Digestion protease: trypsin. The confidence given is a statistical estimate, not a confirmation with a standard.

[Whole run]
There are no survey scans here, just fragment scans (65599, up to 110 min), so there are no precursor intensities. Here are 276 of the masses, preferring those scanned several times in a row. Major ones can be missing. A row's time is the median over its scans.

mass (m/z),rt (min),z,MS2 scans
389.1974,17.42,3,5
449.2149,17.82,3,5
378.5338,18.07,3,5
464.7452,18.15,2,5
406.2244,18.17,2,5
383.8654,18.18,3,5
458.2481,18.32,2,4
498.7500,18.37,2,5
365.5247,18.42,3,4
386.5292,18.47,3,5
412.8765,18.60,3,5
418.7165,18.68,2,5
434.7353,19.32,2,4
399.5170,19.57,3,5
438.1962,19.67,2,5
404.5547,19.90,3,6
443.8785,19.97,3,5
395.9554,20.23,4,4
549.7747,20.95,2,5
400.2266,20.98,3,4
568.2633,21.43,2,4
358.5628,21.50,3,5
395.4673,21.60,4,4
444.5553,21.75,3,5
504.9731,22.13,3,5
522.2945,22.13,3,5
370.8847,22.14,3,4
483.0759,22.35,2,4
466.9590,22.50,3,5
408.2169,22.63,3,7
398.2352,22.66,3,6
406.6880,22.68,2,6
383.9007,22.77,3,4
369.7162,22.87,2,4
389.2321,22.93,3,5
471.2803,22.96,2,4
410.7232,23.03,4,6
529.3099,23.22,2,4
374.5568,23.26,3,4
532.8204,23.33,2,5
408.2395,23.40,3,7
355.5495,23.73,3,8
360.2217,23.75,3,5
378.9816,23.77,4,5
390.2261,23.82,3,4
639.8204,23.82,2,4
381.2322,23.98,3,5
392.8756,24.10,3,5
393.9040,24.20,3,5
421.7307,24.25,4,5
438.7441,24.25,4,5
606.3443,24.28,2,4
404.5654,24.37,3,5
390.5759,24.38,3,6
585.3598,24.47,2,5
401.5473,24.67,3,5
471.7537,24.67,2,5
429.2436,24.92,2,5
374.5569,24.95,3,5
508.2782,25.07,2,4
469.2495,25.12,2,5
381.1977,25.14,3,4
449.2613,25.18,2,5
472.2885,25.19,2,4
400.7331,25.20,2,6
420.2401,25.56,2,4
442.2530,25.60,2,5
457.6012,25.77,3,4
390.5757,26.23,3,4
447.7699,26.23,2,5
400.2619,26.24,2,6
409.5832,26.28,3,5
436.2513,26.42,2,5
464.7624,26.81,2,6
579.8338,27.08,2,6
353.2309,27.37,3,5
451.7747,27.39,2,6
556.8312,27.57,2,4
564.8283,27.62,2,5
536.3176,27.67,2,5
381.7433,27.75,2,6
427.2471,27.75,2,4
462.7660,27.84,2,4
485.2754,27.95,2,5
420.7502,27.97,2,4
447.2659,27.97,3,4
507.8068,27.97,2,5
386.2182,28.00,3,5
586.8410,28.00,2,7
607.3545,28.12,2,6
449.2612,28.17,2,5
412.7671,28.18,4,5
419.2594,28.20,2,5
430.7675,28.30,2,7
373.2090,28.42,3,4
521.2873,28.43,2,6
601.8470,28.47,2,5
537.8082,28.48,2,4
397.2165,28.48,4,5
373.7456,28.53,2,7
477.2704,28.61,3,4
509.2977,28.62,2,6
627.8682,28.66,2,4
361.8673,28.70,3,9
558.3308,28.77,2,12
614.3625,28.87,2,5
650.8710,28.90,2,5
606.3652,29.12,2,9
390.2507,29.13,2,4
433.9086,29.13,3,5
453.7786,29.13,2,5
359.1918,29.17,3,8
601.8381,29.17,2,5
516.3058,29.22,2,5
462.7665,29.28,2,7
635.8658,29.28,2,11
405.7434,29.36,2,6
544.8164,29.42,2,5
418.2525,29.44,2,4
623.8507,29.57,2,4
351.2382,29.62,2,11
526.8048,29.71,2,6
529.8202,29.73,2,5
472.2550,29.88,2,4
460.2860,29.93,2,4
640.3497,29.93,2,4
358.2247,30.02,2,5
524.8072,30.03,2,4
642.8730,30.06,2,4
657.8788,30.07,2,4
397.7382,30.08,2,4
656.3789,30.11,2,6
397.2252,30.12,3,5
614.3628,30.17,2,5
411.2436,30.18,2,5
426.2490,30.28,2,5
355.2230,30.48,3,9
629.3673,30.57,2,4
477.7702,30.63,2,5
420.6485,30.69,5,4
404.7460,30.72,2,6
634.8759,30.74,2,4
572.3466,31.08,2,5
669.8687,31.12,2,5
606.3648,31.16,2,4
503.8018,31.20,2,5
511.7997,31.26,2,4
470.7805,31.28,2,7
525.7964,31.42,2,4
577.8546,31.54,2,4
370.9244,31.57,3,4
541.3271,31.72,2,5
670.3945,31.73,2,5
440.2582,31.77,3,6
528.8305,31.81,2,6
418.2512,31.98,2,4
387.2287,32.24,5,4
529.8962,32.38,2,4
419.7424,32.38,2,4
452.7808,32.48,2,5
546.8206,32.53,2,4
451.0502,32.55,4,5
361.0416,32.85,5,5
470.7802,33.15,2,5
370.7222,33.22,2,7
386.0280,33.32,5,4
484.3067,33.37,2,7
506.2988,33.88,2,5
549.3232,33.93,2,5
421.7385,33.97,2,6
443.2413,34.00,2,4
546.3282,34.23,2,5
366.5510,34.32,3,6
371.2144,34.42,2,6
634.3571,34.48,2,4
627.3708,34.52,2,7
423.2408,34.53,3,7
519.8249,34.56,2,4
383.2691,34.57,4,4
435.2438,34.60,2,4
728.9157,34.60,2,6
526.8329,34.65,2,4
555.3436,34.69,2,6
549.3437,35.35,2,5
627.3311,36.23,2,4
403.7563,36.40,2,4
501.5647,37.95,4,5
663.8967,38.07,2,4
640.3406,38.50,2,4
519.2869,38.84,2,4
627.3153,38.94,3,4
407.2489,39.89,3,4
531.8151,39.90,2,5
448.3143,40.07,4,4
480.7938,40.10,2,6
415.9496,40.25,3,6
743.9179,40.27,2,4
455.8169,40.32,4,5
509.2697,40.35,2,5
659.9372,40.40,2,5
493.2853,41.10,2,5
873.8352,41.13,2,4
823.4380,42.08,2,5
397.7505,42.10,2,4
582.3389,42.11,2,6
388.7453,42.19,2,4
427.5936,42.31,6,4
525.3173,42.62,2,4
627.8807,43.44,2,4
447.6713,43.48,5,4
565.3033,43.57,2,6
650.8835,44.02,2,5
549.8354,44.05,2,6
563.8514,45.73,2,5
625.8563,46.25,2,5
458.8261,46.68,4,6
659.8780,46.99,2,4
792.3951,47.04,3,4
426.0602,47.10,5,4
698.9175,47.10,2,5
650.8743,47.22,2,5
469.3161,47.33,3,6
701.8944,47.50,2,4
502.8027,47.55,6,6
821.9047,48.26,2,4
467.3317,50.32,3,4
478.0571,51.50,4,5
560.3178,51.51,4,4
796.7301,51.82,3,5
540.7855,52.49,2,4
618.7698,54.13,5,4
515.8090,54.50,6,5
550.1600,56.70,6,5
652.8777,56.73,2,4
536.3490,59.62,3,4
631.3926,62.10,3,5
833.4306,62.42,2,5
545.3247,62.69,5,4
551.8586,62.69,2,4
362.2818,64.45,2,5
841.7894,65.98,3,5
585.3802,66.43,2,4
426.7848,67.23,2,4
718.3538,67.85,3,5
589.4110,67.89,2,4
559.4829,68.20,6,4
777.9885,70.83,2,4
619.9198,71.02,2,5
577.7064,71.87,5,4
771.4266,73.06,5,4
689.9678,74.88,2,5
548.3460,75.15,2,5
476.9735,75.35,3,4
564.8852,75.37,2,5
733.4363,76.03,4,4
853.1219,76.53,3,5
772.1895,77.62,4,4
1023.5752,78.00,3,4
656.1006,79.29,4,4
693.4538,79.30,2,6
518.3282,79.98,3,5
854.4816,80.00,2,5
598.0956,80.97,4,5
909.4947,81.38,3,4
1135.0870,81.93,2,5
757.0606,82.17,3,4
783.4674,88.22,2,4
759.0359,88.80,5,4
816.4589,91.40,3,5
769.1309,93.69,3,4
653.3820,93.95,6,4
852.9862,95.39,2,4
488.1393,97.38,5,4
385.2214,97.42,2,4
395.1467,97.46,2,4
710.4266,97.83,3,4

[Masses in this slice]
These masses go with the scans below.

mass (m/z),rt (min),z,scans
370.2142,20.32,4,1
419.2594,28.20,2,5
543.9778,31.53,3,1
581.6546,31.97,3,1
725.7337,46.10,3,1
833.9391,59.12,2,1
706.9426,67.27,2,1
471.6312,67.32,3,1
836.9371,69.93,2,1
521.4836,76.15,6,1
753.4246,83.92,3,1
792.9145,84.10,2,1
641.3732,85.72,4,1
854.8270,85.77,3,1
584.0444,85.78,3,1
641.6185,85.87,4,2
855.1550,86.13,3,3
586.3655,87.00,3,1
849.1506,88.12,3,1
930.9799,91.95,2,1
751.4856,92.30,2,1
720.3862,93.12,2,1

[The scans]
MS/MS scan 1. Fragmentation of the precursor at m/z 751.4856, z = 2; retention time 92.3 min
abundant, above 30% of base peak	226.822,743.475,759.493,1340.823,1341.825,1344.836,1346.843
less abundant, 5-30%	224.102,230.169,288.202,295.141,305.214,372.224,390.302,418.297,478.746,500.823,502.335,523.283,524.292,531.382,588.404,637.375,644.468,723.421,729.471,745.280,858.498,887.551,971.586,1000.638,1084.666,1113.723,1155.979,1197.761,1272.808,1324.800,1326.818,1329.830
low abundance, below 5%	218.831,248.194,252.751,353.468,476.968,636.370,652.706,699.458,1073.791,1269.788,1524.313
Explained peaks: [(288.202, "y2"), (502.335, "y4"), (743.475, "y6"), (858.498, "y7"), (971.586, "y8"), (1084.666, "y9"), (418.297, "b1"), (531.382, "b2"), (644.468, "b3"), (759.493, "b4"), (887.551, "b5"), (1000.638, "b6"), (1113.723, "b7"), (372.224, "y3-NH3"), (390.302, "a1"), (305.214, "tag ion")]
Candidate sequences:
* (+304.21)-LLLDQLITLR 0.99

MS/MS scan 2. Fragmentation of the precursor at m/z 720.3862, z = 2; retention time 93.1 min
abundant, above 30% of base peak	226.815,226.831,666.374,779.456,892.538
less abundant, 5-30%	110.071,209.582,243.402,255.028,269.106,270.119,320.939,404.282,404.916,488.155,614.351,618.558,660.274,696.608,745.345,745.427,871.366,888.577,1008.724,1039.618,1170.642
Explained peaks: [(270.119, "y2"), (404.282, "b1"), (666.374, "b3"), (779.456, "b4"), (892.538, "b5"), (1039.618, "b6"), (1170.642, "b7"), (269.106, "internal-MH"), (110.071, "immonium H")]
Candidate sequences:
* (+304.21)-VFDILFMHN 0.90

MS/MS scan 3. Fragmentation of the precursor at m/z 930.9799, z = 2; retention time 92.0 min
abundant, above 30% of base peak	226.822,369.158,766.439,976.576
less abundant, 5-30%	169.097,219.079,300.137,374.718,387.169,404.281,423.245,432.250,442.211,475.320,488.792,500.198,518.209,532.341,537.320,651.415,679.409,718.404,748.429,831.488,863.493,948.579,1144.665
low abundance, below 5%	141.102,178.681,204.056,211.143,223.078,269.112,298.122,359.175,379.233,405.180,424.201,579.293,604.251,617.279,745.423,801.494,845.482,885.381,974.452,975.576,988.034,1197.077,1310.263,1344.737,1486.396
Explained peaks: [(269.112, "y2"), (885.381, "y8"), (404.281, "b1"), (475.320, "b2"), (532.341, "b3"), (679.409, "b4"), (766.439, "b5"), (863.493, "b6"), (976.576, "b7"), (1144.665, "b9"), (748.429, "b5-H2O"), (845.482, "b6-H2O"), (1344.737, "b11-H2O"), (651.415, "a4"), (948.579, "a7"), (141.102, "internal-PA-CO"), (169.097, "internal-PA"), (211.143, "internal-PI"), (219.079, "internal-MS"), (300.137, "internal-PAM"), (379.233, "internal-PIPA"), (387.169, "internal-PAMS"), (405.180, "internal-SMVS"), (518.209, "internal-PAMSM"), (617.279, "internal-PAMSMV")]
Candidate sequences:
* (+304.21)-VAGFSPIPAMSMVSY 0.99

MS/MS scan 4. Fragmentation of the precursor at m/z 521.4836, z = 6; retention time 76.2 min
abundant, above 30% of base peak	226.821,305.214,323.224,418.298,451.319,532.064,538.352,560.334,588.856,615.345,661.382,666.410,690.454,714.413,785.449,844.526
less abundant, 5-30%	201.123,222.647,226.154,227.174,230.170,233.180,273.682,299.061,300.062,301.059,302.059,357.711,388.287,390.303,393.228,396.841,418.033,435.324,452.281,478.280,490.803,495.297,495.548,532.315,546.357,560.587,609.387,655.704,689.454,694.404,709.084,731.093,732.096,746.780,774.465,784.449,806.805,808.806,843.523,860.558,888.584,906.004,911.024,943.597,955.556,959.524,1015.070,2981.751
Explained peaks: none made
Candidate sequences: unassigned

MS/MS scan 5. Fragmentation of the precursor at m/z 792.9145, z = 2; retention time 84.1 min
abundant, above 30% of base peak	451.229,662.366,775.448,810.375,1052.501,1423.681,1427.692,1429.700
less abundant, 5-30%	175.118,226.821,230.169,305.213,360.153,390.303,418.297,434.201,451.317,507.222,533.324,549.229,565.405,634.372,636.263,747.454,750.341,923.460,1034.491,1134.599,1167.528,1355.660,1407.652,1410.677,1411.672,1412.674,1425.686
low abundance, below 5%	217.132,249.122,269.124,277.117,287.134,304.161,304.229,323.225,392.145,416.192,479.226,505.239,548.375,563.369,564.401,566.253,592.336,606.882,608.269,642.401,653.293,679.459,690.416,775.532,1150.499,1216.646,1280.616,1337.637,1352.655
Explained peaks: [(175.118, "y1"), (304.161, "y2"), (451.229, "y3"), (566.253, "y4"), (810.375, "y6"), (923.460, "y7"), (1052.501, "y8"), (1167.528, "y9"), (418.297, "b1"), (533.324, "b2"), (662.366, "b3"), (775.448, "b4"), (1134.599, "b7"), (287.134, "y2-NH3"), (434.201, "y3-NH3"), (549.229, "y4-NH3"), (1034.491, "y8-H2O"), (1150.499, "y9-NH3"), (390.303, "a1"), (634.372, "a3"), (747.454, "a4"), (249.122, "internal-FE-CO"), (277.117, "internal-FE"), (360.153, "internal-PFD"), (392.145, "internal-DFE"), (507.222, "internal-PFDF"), (636.263, "internal-PFDFE"), (305.213, "tag ion")]
Candidate sequences:
* (+304.21)-IDEIPFDFER 0.99

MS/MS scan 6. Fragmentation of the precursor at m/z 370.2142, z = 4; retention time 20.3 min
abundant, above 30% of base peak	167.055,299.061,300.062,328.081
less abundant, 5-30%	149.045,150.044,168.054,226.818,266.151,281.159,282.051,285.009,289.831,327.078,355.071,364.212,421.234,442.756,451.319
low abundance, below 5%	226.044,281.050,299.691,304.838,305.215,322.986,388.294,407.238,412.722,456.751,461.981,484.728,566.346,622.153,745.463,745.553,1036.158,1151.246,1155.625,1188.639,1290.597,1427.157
Explained peaks: [(451.319, "y1"), (566.346, "y2"), (299.691, "b2²⁺"), (364.212, "b3²⁺"), (421.234, "b4²⁺"), (281.159, "b4³⁺"), (456.751, "b5²⁺"), (304.838, "b5³⁺"), (412.722, "b4-NH3²⁺"), (305.215, "tag ion")]
Candidate sequences:
* (+304.21)-RHENADK(+304.21) 0.85

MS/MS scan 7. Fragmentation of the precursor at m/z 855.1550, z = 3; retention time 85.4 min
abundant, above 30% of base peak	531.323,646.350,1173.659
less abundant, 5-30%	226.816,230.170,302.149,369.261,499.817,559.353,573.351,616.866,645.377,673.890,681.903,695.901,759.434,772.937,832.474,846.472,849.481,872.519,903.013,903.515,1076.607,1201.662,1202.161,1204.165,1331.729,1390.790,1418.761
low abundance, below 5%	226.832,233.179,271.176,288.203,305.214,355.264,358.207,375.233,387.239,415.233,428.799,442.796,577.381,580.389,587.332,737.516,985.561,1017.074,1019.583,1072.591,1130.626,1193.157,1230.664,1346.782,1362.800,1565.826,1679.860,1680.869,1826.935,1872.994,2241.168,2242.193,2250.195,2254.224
Explained peaks: [(288.203, "y2"), (375.233, "y3"), (531.323, "y5"), (646.350, "y6"), (759.434, "y7"), (872.519, "y8"), (1019.583, "y9"), (1076.607, "y10"), (1173.659, "y11"), (587.332, "y11²⁺"), (1331.729, "y13"), (1418.761, "y14"), (1565.826, "y15"), (1679.860, "y16"), (1826.935, "y17"), (737.516, "b1"), (369.261, "b1²⁺"), (442.796, "b2²⁺"), (499.817, "b3²⁺"), (573.351, "b4²⁺"), (616.866, "b5²⁺"), (645.377, "b6²⁺"), (1390.790, "b7"), (695.901, "b7²⁺"), (772.937, "b9²⁺"), (846.472, "b10²⁺"), (903.013, "b11²⁺"), (1017.074, "b13²⁺"), (271.176, "y2-NH3"), (358.207, "y3-NH3"), (1362.800, "a7"), (849.481, "p-NH3³⁺"), (302.149, "internal-PGF"), (415.233, "internal-PGFL"), (305.214, "tag ion"), (903.515, "b11²⁺ isotope"), (1680.869, "y16 isotope")]
Candidate sequences:
* (+304.21)-K(+304.21)FNFSGTPGFLIN(+0.98)GVSLR 0.99

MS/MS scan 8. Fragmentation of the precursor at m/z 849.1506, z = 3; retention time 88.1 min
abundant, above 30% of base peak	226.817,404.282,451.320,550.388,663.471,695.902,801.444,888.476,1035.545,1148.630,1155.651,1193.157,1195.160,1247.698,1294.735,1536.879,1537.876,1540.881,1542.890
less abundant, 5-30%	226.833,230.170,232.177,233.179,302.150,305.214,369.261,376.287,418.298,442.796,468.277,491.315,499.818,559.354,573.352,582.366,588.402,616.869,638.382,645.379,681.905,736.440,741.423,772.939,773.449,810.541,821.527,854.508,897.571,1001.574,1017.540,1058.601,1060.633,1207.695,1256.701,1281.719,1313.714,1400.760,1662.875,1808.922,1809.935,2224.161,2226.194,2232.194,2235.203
Compared with scan 7, the neutral mass is about 18.01 Da lighter. Shared peaks include that scan's b1²⁺, b2²⁺, b3²⁺, b4²⁺, b5²⁺, b6²⁺, b7²⁺ and b9²⁺. Moved by the same mass: that scan's y7 to 741.423, y8 to 854.508, y9 to 1001.574, y10 to 1058.601, y11 to 1155.651.
Explained peaks: [(741.423, "y7"), (854.508, "y8"), (1001.574, "y9"), (1058.601, "y10"), (1155.651, "y11"), (1256.701, "y12"), (1313.714, "y13"), (1400.760, "y14"), (1808.922, "y17"), (369.261, "b1²⁺"), (442.796, "b2²⁺"), (499.818, "b3²⁺"), (573.352, "b4²⁺"), (616.869, "b5²⁺"), (645.379, "b6²⁺"), (695.902, "b7²⁺"), (772.939, "b9²⁺"), (302.150, "internal-PGF"), (305.214, "tag ion"), (1809.935, "y17 isotope")]
Candidate sequences:
* (+304.21)-K(+304.21)FNFSGTPGFLIN(-17.03)GVSLR 0.65

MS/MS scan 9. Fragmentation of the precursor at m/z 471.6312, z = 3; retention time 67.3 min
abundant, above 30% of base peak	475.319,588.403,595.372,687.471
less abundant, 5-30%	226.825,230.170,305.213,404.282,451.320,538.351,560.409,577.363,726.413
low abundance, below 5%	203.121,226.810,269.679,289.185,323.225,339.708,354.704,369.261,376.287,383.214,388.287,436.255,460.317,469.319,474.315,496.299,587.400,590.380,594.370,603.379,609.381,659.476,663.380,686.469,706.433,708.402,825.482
Explained peaks: [(451.320, "y1"), (538.351, "y2"), (269.679, "y2²⁺"), (595.372, "y3"), (726.413, "y4"), (825.482, "y5"), (404.282, "b1"), (475.319, "b2"), (588.403, "b3"), (687.471, "b4"), (577.363, "y3-H2O"), (289.185, "y3-H2O²⁺"), (708.402, "y4-H2O"), (354.704, "y4-H2O²⁺"), (496.299, "y7-H2O²⁺"), (376.287, "a1"), (560.409, "a3"), (659.476, "a4"), (305.213, "tag ion")]
Candidate sequences:
* (+304.21)-VAIVMGSK(+304.21) 0.99

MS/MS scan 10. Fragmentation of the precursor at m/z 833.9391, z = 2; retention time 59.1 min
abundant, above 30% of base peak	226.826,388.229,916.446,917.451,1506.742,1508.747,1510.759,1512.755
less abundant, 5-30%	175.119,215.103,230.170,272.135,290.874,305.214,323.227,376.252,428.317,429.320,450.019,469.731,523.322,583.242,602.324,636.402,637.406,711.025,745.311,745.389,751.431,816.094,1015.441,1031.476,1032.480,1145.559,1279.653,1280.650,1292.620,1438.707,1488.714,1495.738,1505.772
Explained peaks: [(175.119, "y1"), (388.229, "y3"), (602.324, "y5"), (916.446, "y8"), (1031.476, "y9"), (376.252, "b1"), (523.322, "b2"), (636.402, "b3"), (751.431, "b4"), (1279.653, "b9"), (272.135, "y2-NH3"), (305.214, "tag ion"), (1280.650, "b9 isotope")]
Candidate sequences:
* (+304.21)-AFIN(+0.98)GQEVDVNR 0.99

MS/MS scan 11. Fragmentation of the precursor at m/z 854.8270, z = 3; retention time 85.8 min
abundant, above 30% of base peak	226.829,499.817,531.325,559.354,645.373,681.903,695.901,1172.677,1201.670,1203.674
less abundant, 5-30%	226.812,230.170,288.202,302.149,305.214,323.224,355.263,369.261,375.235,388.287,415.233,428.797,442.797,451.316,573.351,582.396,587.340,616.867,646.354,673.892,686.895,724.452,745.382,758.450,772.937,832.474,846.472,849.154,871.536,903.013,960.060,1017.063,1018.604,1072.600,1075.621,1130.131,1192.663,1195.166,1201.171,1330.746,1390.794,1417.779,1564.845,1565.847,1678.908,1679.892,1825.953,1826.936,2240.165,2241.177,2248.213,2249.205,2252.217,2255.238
Relative to scan 7, this peptide measures about 0.98 Da lighter. Recurring here: that scan's b7, b7²⁺, b9²⁺, b10²⁺, b11²⁺, y2, y3 and y5. Shifted by that mass: that scan's y6 to 645.373, y7 to 758.450, y8 to 871.536, y9 to 1018.604, y10 to 1075.621.
Explained peaks: [(288.202, "y2"), (375.235, "y3"), (531.325, "y5"), (645.373, "y6"), (758.450, "y7"), (871.536, "y8"), (1018.604, "y9"), (1075.621, "y10"), (1172.677, "y11"), (1330.746, "y13"), (1417.779, "y14"), (1564.845, "y15"), (1825.953, "y17"), (369.261, "b1²⁺"), (442.797, "b2²⁺"), (499.817, "b3²⁺"), (573.351, "b4²⁺"), (616.867, "b5²⁺"), (1390.794, "b7"), (695.901, "b7²⁺"), (772.937, "b9²⁺"), (846.472, "b10²⁺"), (903.013, "b11²⁺"), (686.895, "b7-H2O²⁺"), (849.154, "p-NH3³⁺"), (302.149, "internal-PGF"), (415.233, "internal-PGFL"), (305.214, "tag ion"), (1565.847, "y15 isotope")]
Candidate sequences:
* (+304.21)-K(+304.21)FNFSGTPGFLINGVSLR 0.99

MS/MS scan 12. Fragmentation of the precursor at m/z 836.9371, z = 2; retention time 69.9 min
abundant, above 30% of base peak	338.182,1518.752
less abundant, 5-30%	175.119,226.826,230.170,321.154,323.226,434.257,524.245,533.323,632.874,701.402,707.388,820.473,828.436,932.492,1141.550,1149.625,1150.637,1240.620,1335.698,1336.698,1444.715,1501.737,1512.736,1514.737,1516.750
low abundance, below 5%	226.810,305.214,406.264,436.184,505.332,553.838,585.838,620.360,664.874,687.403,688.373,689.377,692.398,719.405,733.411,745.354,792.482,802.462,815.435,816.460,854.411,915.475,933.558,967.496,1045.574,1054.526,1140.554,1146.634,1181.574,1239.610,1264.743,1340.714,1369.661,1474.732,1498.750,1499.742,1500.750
Explained peaks: [(175.119, "y1"), (338.182, "y2"), (524.245, "y4"), (1140.554, "y10"), (1239.610, "y11"), (434.257, "b1"), (533.323, "b2"), (620.360, "b3"), (707.388, "b4"), (820.473, "b5"), (933.558, "b6"), (1149.625, "b8"), (1335.698, "b10"), (1498.750, "b11"), (321.154, "y2-NH3"), (436.184, "y3-NH3"), (689.377, "b4-H2O"), (802.462, "b5-H2O"), (406.264, "a1"), (505.332, "a2"), (792.482, "a5"), (828.436, "p-NH3²⁺"), (305.214, "tag ion"), (1150.637, "b8 isotope"), (1499.742, "b11 isotope")]
Candidate sequences:
* (+304.21)-EVSSLLTDADYR 0.99

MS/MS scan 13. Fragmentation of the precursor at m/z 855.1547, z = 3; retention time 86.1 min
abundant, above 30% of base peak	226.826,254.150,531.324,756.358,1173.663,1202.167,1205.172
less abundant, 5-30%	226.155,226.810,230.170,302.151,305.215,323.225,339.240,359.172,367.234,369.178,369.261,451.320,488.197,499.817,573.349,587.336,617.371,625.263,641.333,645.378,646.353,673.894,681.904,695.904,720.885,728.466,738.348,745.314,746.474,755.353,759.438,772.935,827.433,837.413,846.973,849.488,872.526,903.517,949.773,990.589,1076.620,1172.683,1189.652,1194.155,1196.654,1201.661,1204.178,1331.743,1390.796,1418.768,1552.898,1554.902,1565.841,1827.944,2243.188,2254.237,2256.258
Same precursor as scan 7. The peaks in common include scan 7's y7, y8, y10, y11, y11²⁺, y13, y14 and y15.
Explained peaks: [(531.324, "y5"), (646.353, "y6"), (759.438, "y7"), (872.526, "y8"), (1076.620, "y10"), (1173.663, "y11"), (587.336, "y11²⁺"), (1331.743, "y13"), (1418.768, "y14"), (1565.841, "y15"), (369.261, "b1²⁺"), (499.817, "b3²⁺"), (573.349, "b4²⁺"), (645.378, "b6²⁺"), (1390.796, "b7"), (695.904, "b7²⁺"), (772.935, "b9²⁺"), (849.488, "p-NH3³⁺"), (302.151, "internal-PGF"), (305.215, "tag ion")]
Candidate sequences:
* (+304.21)-K(+304.21)FNFSGTPGFLIN(+0.98)GVSLR 0.99

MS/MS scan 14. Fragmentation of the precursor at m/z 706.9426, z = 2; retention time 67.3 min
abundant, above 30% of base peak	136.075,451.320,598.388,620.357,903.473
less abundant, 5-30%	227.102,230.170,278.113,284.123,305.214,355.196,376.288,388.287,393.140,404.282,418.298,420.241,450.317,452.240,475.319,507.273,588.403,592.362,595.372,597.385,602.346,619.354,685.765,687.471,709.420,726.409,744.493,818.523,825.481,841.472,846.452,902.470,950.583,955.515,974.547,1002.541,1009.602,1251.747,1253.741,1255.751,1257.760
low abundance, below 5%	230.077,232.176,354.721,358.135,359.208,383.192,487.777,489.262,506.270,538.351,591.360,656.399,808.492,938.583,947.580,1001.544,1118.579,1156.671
Same neutral mass as scan 9, at another charge and at about the same time. Shared peaks include that scan's b2, b3, b4, y1, y2, y3, y4 and y5.
Explained peaks: [(451.320, "y1"), (538.351, "y2"), (595.372, "y3"), (726.409, "y4"), (825.481, "y5"), (1009.602, "y7"), (404.282, "b1"), (475.319, "b2"), (588.403, "b3"), (687.471, "b4"), (355.196, "y4-NH3²⁺"), (376.288, "a1"), (305.214, "tag ion")]
Candidate sequences:
* (+304.21)-VAIVMGSK(+304.21) 0.99
Probably mixed in: (+304.21)-DSLPEGVYNDQFK(+304.21), 3+, precursor 707.37. Ions: b2 507.273, y2 598.388, b3 620.357, y4 841.472, b5 846.452, b6 903.473, y5 955.515, b7 1002.541, y6 1118.579

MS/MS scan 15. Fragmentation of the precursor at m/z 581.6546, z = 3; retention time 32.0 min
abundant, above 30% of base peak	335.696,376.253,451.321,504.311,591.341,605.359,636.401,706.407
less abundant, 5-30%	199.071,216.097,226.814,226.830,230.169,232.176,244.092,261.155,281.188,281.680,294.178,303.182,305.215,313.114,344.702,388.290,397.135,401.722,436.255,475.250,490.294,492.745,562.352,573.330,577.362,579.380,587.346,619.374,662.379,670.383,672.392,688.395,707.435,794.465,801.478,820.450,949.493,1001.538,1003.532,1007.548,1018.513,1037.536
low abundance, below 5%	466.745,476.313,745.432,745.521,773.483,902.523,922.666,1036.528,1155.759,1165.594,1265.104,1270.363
Explained peaks: [(451.321, "y1"), (579.380, "y2"), (636.401, "y3"), (707.435, "y4"), (794.465, "y5"), (376.253, "b1"), (504.311, "b2"), (605.359, "b3"), (706.407, "b4"), (820.450, "b5"), (949.493, "b6"), (1036.528, "b7"), (562.352, "y2-NH3"), (281.680, "y2-NH3²⁺"), (619.374, "y3-NH3"), (587.346, "b3-H2O"), (688.395, "b4-H2O"), (1018.513, "b7-H2O"), (476.313, "a2"), (577.362, "a3"), (216.097, "internal-TN"), (244.092, "internal-NE"), (305.215, "tag ion"), (1037.536, "b7 isotope")]
Candidate sequences:
* (+304.21)-AQTTNESAGQK(+304.21) 0.99

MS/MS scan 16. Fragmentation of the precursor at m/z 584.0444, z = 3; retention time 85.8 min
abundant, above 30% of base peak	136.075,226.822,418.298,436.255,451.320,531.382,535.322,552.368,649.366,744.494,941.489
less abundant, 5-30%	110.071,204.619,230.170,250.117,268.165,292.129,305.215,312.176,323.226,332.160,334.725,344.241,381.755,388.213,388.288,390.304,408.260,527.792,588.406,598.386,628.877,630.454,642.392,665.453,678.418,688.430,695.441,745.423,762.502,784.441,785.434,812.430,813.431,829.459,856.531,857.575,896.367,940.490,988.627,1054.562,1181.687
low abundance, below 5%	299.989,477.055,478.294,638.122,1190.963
Explained peaks: [(451.320, "y1"), (552.368, "y2"), (665.453, "y3"), (762.502, "y4"), (381.755, "y4²⁺"), (418.298, "b1"), (531.382, "b2"), (630.454, "b3"), (744.494, "b5"), (857.575, "b6"), (988.627, "b7"), (390.304, "a1"), (305.215, "tag ion")]
Candidate sequences:
* (+304.21)-IIVGGIMPITK(+304.21) 0.99

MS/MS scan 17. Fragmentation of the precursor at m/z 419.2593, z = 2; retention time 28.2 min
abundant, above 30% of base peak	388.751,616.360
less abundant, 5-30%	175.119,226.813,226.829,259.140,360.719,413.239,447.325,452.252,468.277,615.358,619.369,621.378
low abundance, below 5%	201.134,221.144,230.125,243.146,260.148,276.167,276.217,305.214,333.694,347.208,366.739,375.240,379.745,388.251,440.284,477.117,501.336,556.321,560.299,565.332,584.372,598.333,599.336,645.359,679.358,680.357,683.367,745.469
Explained peaks: none made
Candidate sequences: unidentified

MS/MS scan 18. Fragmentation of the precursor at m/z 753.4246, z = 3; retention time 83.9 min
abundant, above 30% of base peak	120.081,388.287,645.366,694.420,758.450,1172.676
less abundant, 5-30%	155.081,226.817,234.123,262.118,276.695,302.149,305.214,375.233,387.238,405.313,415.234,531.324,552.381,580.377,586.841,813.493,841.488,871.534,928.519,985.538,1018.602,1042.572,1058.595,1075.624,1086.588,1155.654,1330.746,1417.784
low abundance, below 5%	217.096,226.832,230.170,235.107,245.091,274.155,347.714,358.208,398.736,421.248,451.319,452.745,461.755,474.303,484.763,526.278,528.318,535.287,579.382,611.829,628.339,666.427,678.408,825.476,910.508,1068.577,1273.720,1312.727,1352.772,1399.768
Relative to scan 11, this peptide measures about 304.21 Da lighter. Shared peaks include that scan's y6, y7, y8, y9, y10, y11, y13 and y14. Shifted by that mass, divided by the ion's charge: that scan's b3²⁺ to 347.714, b4²⁺ to 421.248, b7 to 1086.588.
Explained peaks: [(375.233, "y3"), (474.303, "y4"), (531.324, "y5"), (645.366, "y6"), (758.450, "y7"), (871.534, "y8"), (1018.602, "y9"), (1075.624, "y10"), (1172.676, "y11"), (586.841, "y11²⁺"), (1273.720, "y12"), (1330.746, "y13"), (1417.784, "y14"), (580.377, "b2"), (694.420, "b3"), (347.714, "b3²⁺"), (841.488, "b4"), (421.248, "b4²⁺"), (928.519, "b5"), (985.538, "b6"), (1086.588, "b7"), (1042.572, "b17²⁺"), (358.208, "y3-NH3"), (628.339, "y6-NH3"), (1058.595, "y10-NH3"), (1155.654, "y11-NH3"), (1312.727, "y13-H2O"), (1399.768, "y14-H2O"), (910.508, "b5-H2O"), (484.763, "b6-NH3²⁺"), (1068.577, "b7-H2O"), (535.287, "b7-NH3²⁺"), (611.829, "b9-H2O²⁺"), (405.313, "a1"), (552.381, "a2"), (666.427, "a3"), (813.493, "a4"), (155.081, "internal-PG"), (217.096, "internal-FS-H2O"), (234.123, "internal-FN-CO"), (235.107, "internal-FS"), (262.118, "internal-FN"), (302.149, "internal-PGF"), (415.234, "internal-PGFL"), (528.318, "internal-PGFLI"), (120.081, "immonium F"), (305.214, "tag ion")]
Candidate sequences:
* K(+304.21)FNFSGTPGFLINGVSLR 0.95
* (+304.21)-KFNFSGTPGFLINGVSLR 0.05
Same sequence; the site is what is uncertain.

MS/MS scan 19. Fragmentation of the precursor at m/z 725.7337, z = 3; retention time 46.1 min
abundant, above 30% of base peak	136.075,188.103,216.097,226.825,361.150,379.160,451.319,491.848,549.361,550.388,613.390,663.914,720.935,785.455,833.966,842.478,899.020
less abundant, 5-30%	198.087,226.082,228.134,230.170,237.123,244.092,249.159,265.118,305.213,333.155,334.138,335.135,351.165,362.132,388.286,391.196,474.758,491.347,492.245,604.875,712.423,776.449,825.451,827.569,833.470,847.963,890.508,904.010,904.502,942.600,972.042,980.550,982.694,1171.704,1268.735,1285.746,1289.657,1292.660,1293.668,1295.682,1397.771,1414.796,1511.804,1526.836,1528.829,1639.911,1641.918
Explained peaks: [(451.319, "y1"), (550.388, "y2"), (982.694, "y3"), (491.848, "y3²⁺"), (549.361, "y4²⁺"), (613.390, "y5²⁺"), (663.914, "y6²⁺"), (720.935, "y7²⁺"), (785.455, "y8²⁺"), (842.478, "y9²⁺"), (899.020, "y10²⁺"), (980.550, "y11²⁺"), (216.097, "b2"), (379.160, "b3"), (492.245, "b4"), (604.875, "y5-NH3²⁺"), (712.423, "y7-NH3²⁺"), (776.449, "y8-H2O²⁺"), (833.470, "y9-H2O²⁺"), (833.966, "y9-NH3²⁺"), (890.508, "y10-NH3²⁺"), (972.042, "y11-NH3²⁺"), (198.087, "b2-H2O"), (361.150, "b3-H2O"), (362.132, "b3-NH3"), (188.103, "a2"), (351.165, "a3"), (226.082, "internal-NE-H2O"), (228.134, "internal-LN"), (237.123, "internal-TY-CO"), (244.092, "internal-NE"), (265.118, "internal-TY"), (391.196, "internal-YLN"), (136.075, "immonium Y"), (305.213, "tag ion")]
Candidate sequences:
* NTYLNENTQDK(+304.21)VK(+304.21) 0.99

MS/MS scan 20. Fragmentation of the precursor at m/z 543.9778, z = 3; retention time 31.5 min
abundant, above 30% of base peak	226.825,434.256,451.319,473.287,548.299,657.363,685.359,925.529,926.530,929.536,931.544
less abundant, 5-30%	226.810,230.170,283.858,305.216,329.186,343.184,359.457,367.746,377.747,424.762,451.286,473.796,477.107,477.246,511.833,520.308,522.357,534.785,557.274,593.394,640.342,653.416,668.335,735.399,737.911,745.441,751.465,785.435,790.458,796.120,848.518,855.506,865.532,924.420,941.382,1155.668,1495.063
Explained peaks: [(451.319, "y1"), (522.357, "y2"), (593.394, "y3"), (751.465, "y5"), (848.518, "y6"), (424.762, "y6²⁺"), (473.287, "y7²⁺"), (434.256, "b1"), (548.299, "b2"), (685.359, "b3"), (343.184, "b3²⁺"), (668.335, "b3-NH3"), (520.308, "a2"), (657.363, "a3"), (305.216, "tag ion")]
Candidate sequences:
* (+304.21)-ENHPPGTAAK(+304.21) 0.99

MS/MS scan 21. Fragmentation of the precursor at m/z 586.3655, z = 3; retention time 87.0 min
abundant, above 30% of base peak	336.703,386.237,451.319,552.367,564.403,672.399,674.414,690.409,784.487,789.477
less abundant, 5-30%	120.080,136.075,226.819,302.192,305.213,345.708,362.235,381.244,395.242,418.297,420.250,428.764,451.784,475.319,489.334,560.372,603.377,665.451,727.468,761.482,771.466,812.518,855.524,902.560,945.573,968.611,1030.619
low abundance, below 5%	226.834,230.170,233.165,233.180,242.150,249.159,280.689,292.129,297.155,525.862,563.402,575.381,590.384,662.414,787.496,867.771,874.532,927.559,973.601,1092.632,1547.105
Explained peaks: [(451.319, "y1"), (564.403, "y2"), (727.468, "y3"), (784.487, "y4"), (855.524, "y5"), (968.611, "y6"), (362.235, "b1"), (475.319, "b2"), (603.377, "b3"), (690.409, "b4"), (789.477, "b5"), (902.560, "b6"), (973.601, "b7"), (1030.619, "b8"), (672.399, "b4-H2O"), (771.466, "b5-H2O"), (575.381, "a3"), (662.414, "a4"), (761.482, "a5"), (242.150, "internal-LQ"), (292.129, "internal-AGY"), (136.075, "immonium Y"), (305.213, "tag ion")]
Candidate sequences:
* (+304.21)-GLQSVLAGYLK(+304.21) 0.99

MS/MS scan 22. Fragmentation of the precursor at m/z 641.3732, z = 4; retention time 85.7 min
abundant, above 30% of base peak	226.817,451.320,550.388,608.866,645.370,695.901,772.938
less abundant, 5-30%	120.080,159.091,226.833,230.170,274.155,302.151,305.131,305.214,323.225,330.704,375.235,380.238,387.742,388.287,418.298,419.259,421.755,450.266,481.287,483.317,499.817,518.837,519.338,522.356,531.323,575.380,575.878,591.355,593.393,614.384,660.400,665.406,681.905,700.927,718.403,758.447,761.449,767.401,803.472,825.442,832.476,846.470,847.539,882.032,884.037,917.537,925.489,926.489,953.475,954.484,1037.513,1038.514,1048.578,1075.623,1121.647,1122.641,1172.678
The same neutral mass as scan 11, in a different charge state and at about the same time. Shared peaks include that scan's b9²⁺, b10²⁺, y3, y5, y6, y7, y10 and y11.
Explained peaks: [(375.235, "y3"), (531.323, "y5"), (645.370, "y6"), (758.447, "y7"), (1075.623, "y10"), (1172.678, "y11"), (499.817, "b3²⁺"), (695.901, "b7²⁺"), (772.938, "b9²⁺"), (846.470, "b10²⁺"), (302.151, "internal-PGF"), (120.080, "immonium F"), (305.214, "tag ion")]
Candidate sequences:
* (+304.21)-K(+304.21)FNFSGTPGFLINGVSLR 0.99

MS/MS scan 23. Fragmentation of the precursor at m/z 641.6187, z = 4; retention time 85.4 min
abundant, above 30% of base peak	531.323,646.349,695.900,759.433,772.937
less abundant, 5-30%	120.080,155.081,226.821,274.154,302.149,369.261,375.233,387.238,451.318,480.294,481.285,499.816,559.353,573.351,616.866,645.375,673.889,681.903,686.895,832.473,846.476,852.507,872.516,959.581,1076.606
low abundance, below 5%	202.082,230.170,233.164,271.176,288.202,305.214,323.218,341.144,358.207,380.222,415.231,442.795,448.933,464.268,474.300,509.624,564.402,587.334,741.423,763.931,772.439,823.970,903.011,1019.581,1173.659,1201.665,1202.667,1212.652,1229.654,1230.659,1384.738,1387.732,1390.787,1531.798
The same neutral mass as scan 7, in a different charge state and at about the same time. Shared peaks include that scan's y5, y6, y7, y8, y9, y10, y11 and y11²⁺.
Explained peaks: [(288.202, "y2"), (375.233, "y3"), (474.300, "y4"), (531.323, "y5"), (646.349, "y6"), (759.433, "y7"), (380.222, "y7²⁺"), (872.516, "y8"), (1019.581, "y9"), (1076.606, "y10"), (1173.659, "y11"), (587.334, "y11²⁺"), (369.261, "b1²⁺"), (442.795, "b2²⁺"), (499.816, "b3²⁺"), (573.351, "b4²⁺"), (616.866, "b5²⁺"), (645.375, "b6²⁺"), (1390.787, "b7"), (695.900, "b7²⁺"), (772.937, "b9²⁺"), (846.476, "b10²⁺"), (903.011, "b11²⁺"), (271.176, "y2-NH3"), (358.207, "y3-NH3"), (741.423, "y7-H2O"), (686.895, "b7-H2O²⁺"), (763.931, "b9-H2O²⁺"), (155.081, "internal-PG"), (302.149, "internal-PGF"), (415.231, "internal-PGFL"), (120.080, "immonium F"), (305.214, "tag ion")]
Candidate sequences:
* (+304.21)-K(+304.21)FNFSGTPGFLIN(+0.98)GVSLR 0.99

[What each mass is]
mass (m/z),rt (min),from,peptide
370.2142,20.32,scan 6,(+304.21)-RHENADK(+304.21)
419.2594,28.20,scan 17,unknown
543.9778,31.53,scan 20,(+304.21)-ENHPPGTAAK(+304.21)
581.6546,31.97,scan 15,(+304.21)-AQTTNESAGQK(+304.21)
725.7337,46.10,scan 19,NTYLNENTQDK(+304.21)VK(+304.21)
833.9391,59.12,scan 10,(+304.21)-AFIN(+0.98)GQEVDVNR
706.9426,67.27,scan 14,(+304.21)-VAIVMGSK(+304.21)
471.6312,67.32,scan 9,(+304.21)-VAIVMGSK(+304.21)
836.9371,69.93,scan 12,(+304.21)-EVSSLLTDADYR
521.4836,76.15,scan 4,unknown
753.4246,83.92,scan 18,K(+304.21)FNFSGTPGFLINGVSLR (site uncertain)
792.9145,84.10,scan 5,(+304.21)-IDEIPFDFER
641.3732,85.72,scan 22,(+304.21)-K(+304.21)FNFSGTPGFLINGVSLR
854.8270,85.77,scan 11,(+304.21)-K(+304.21)FNFSGTPGFLINGVSLR
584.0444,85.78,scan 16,(+304.21)-IIVGGIMPITK(+304.21)
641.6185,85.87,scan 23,(+304.21)-K(+304.21)FNFSGTPGFLIN(+0.98)GVSLR
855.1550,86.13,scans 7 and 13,(+304.21)-K(+304.21)FNFSGTPGFLIN(+0.98)GVSLR
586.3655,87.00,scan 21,(+304.21)-GLQSVLAGYLK(+304.21)
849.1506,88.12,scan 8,(+304.21)-K(+304.21)FNFSGTPGFLIN(-17.03)GVSLR (uncertain)
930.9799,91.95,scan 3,(+304.21)-VAGFSPIPAMSMVSY
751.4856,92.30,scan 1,(+304.21)-LLLDQLITLR
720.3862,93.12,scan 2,(+304.21)-VFDILFMHN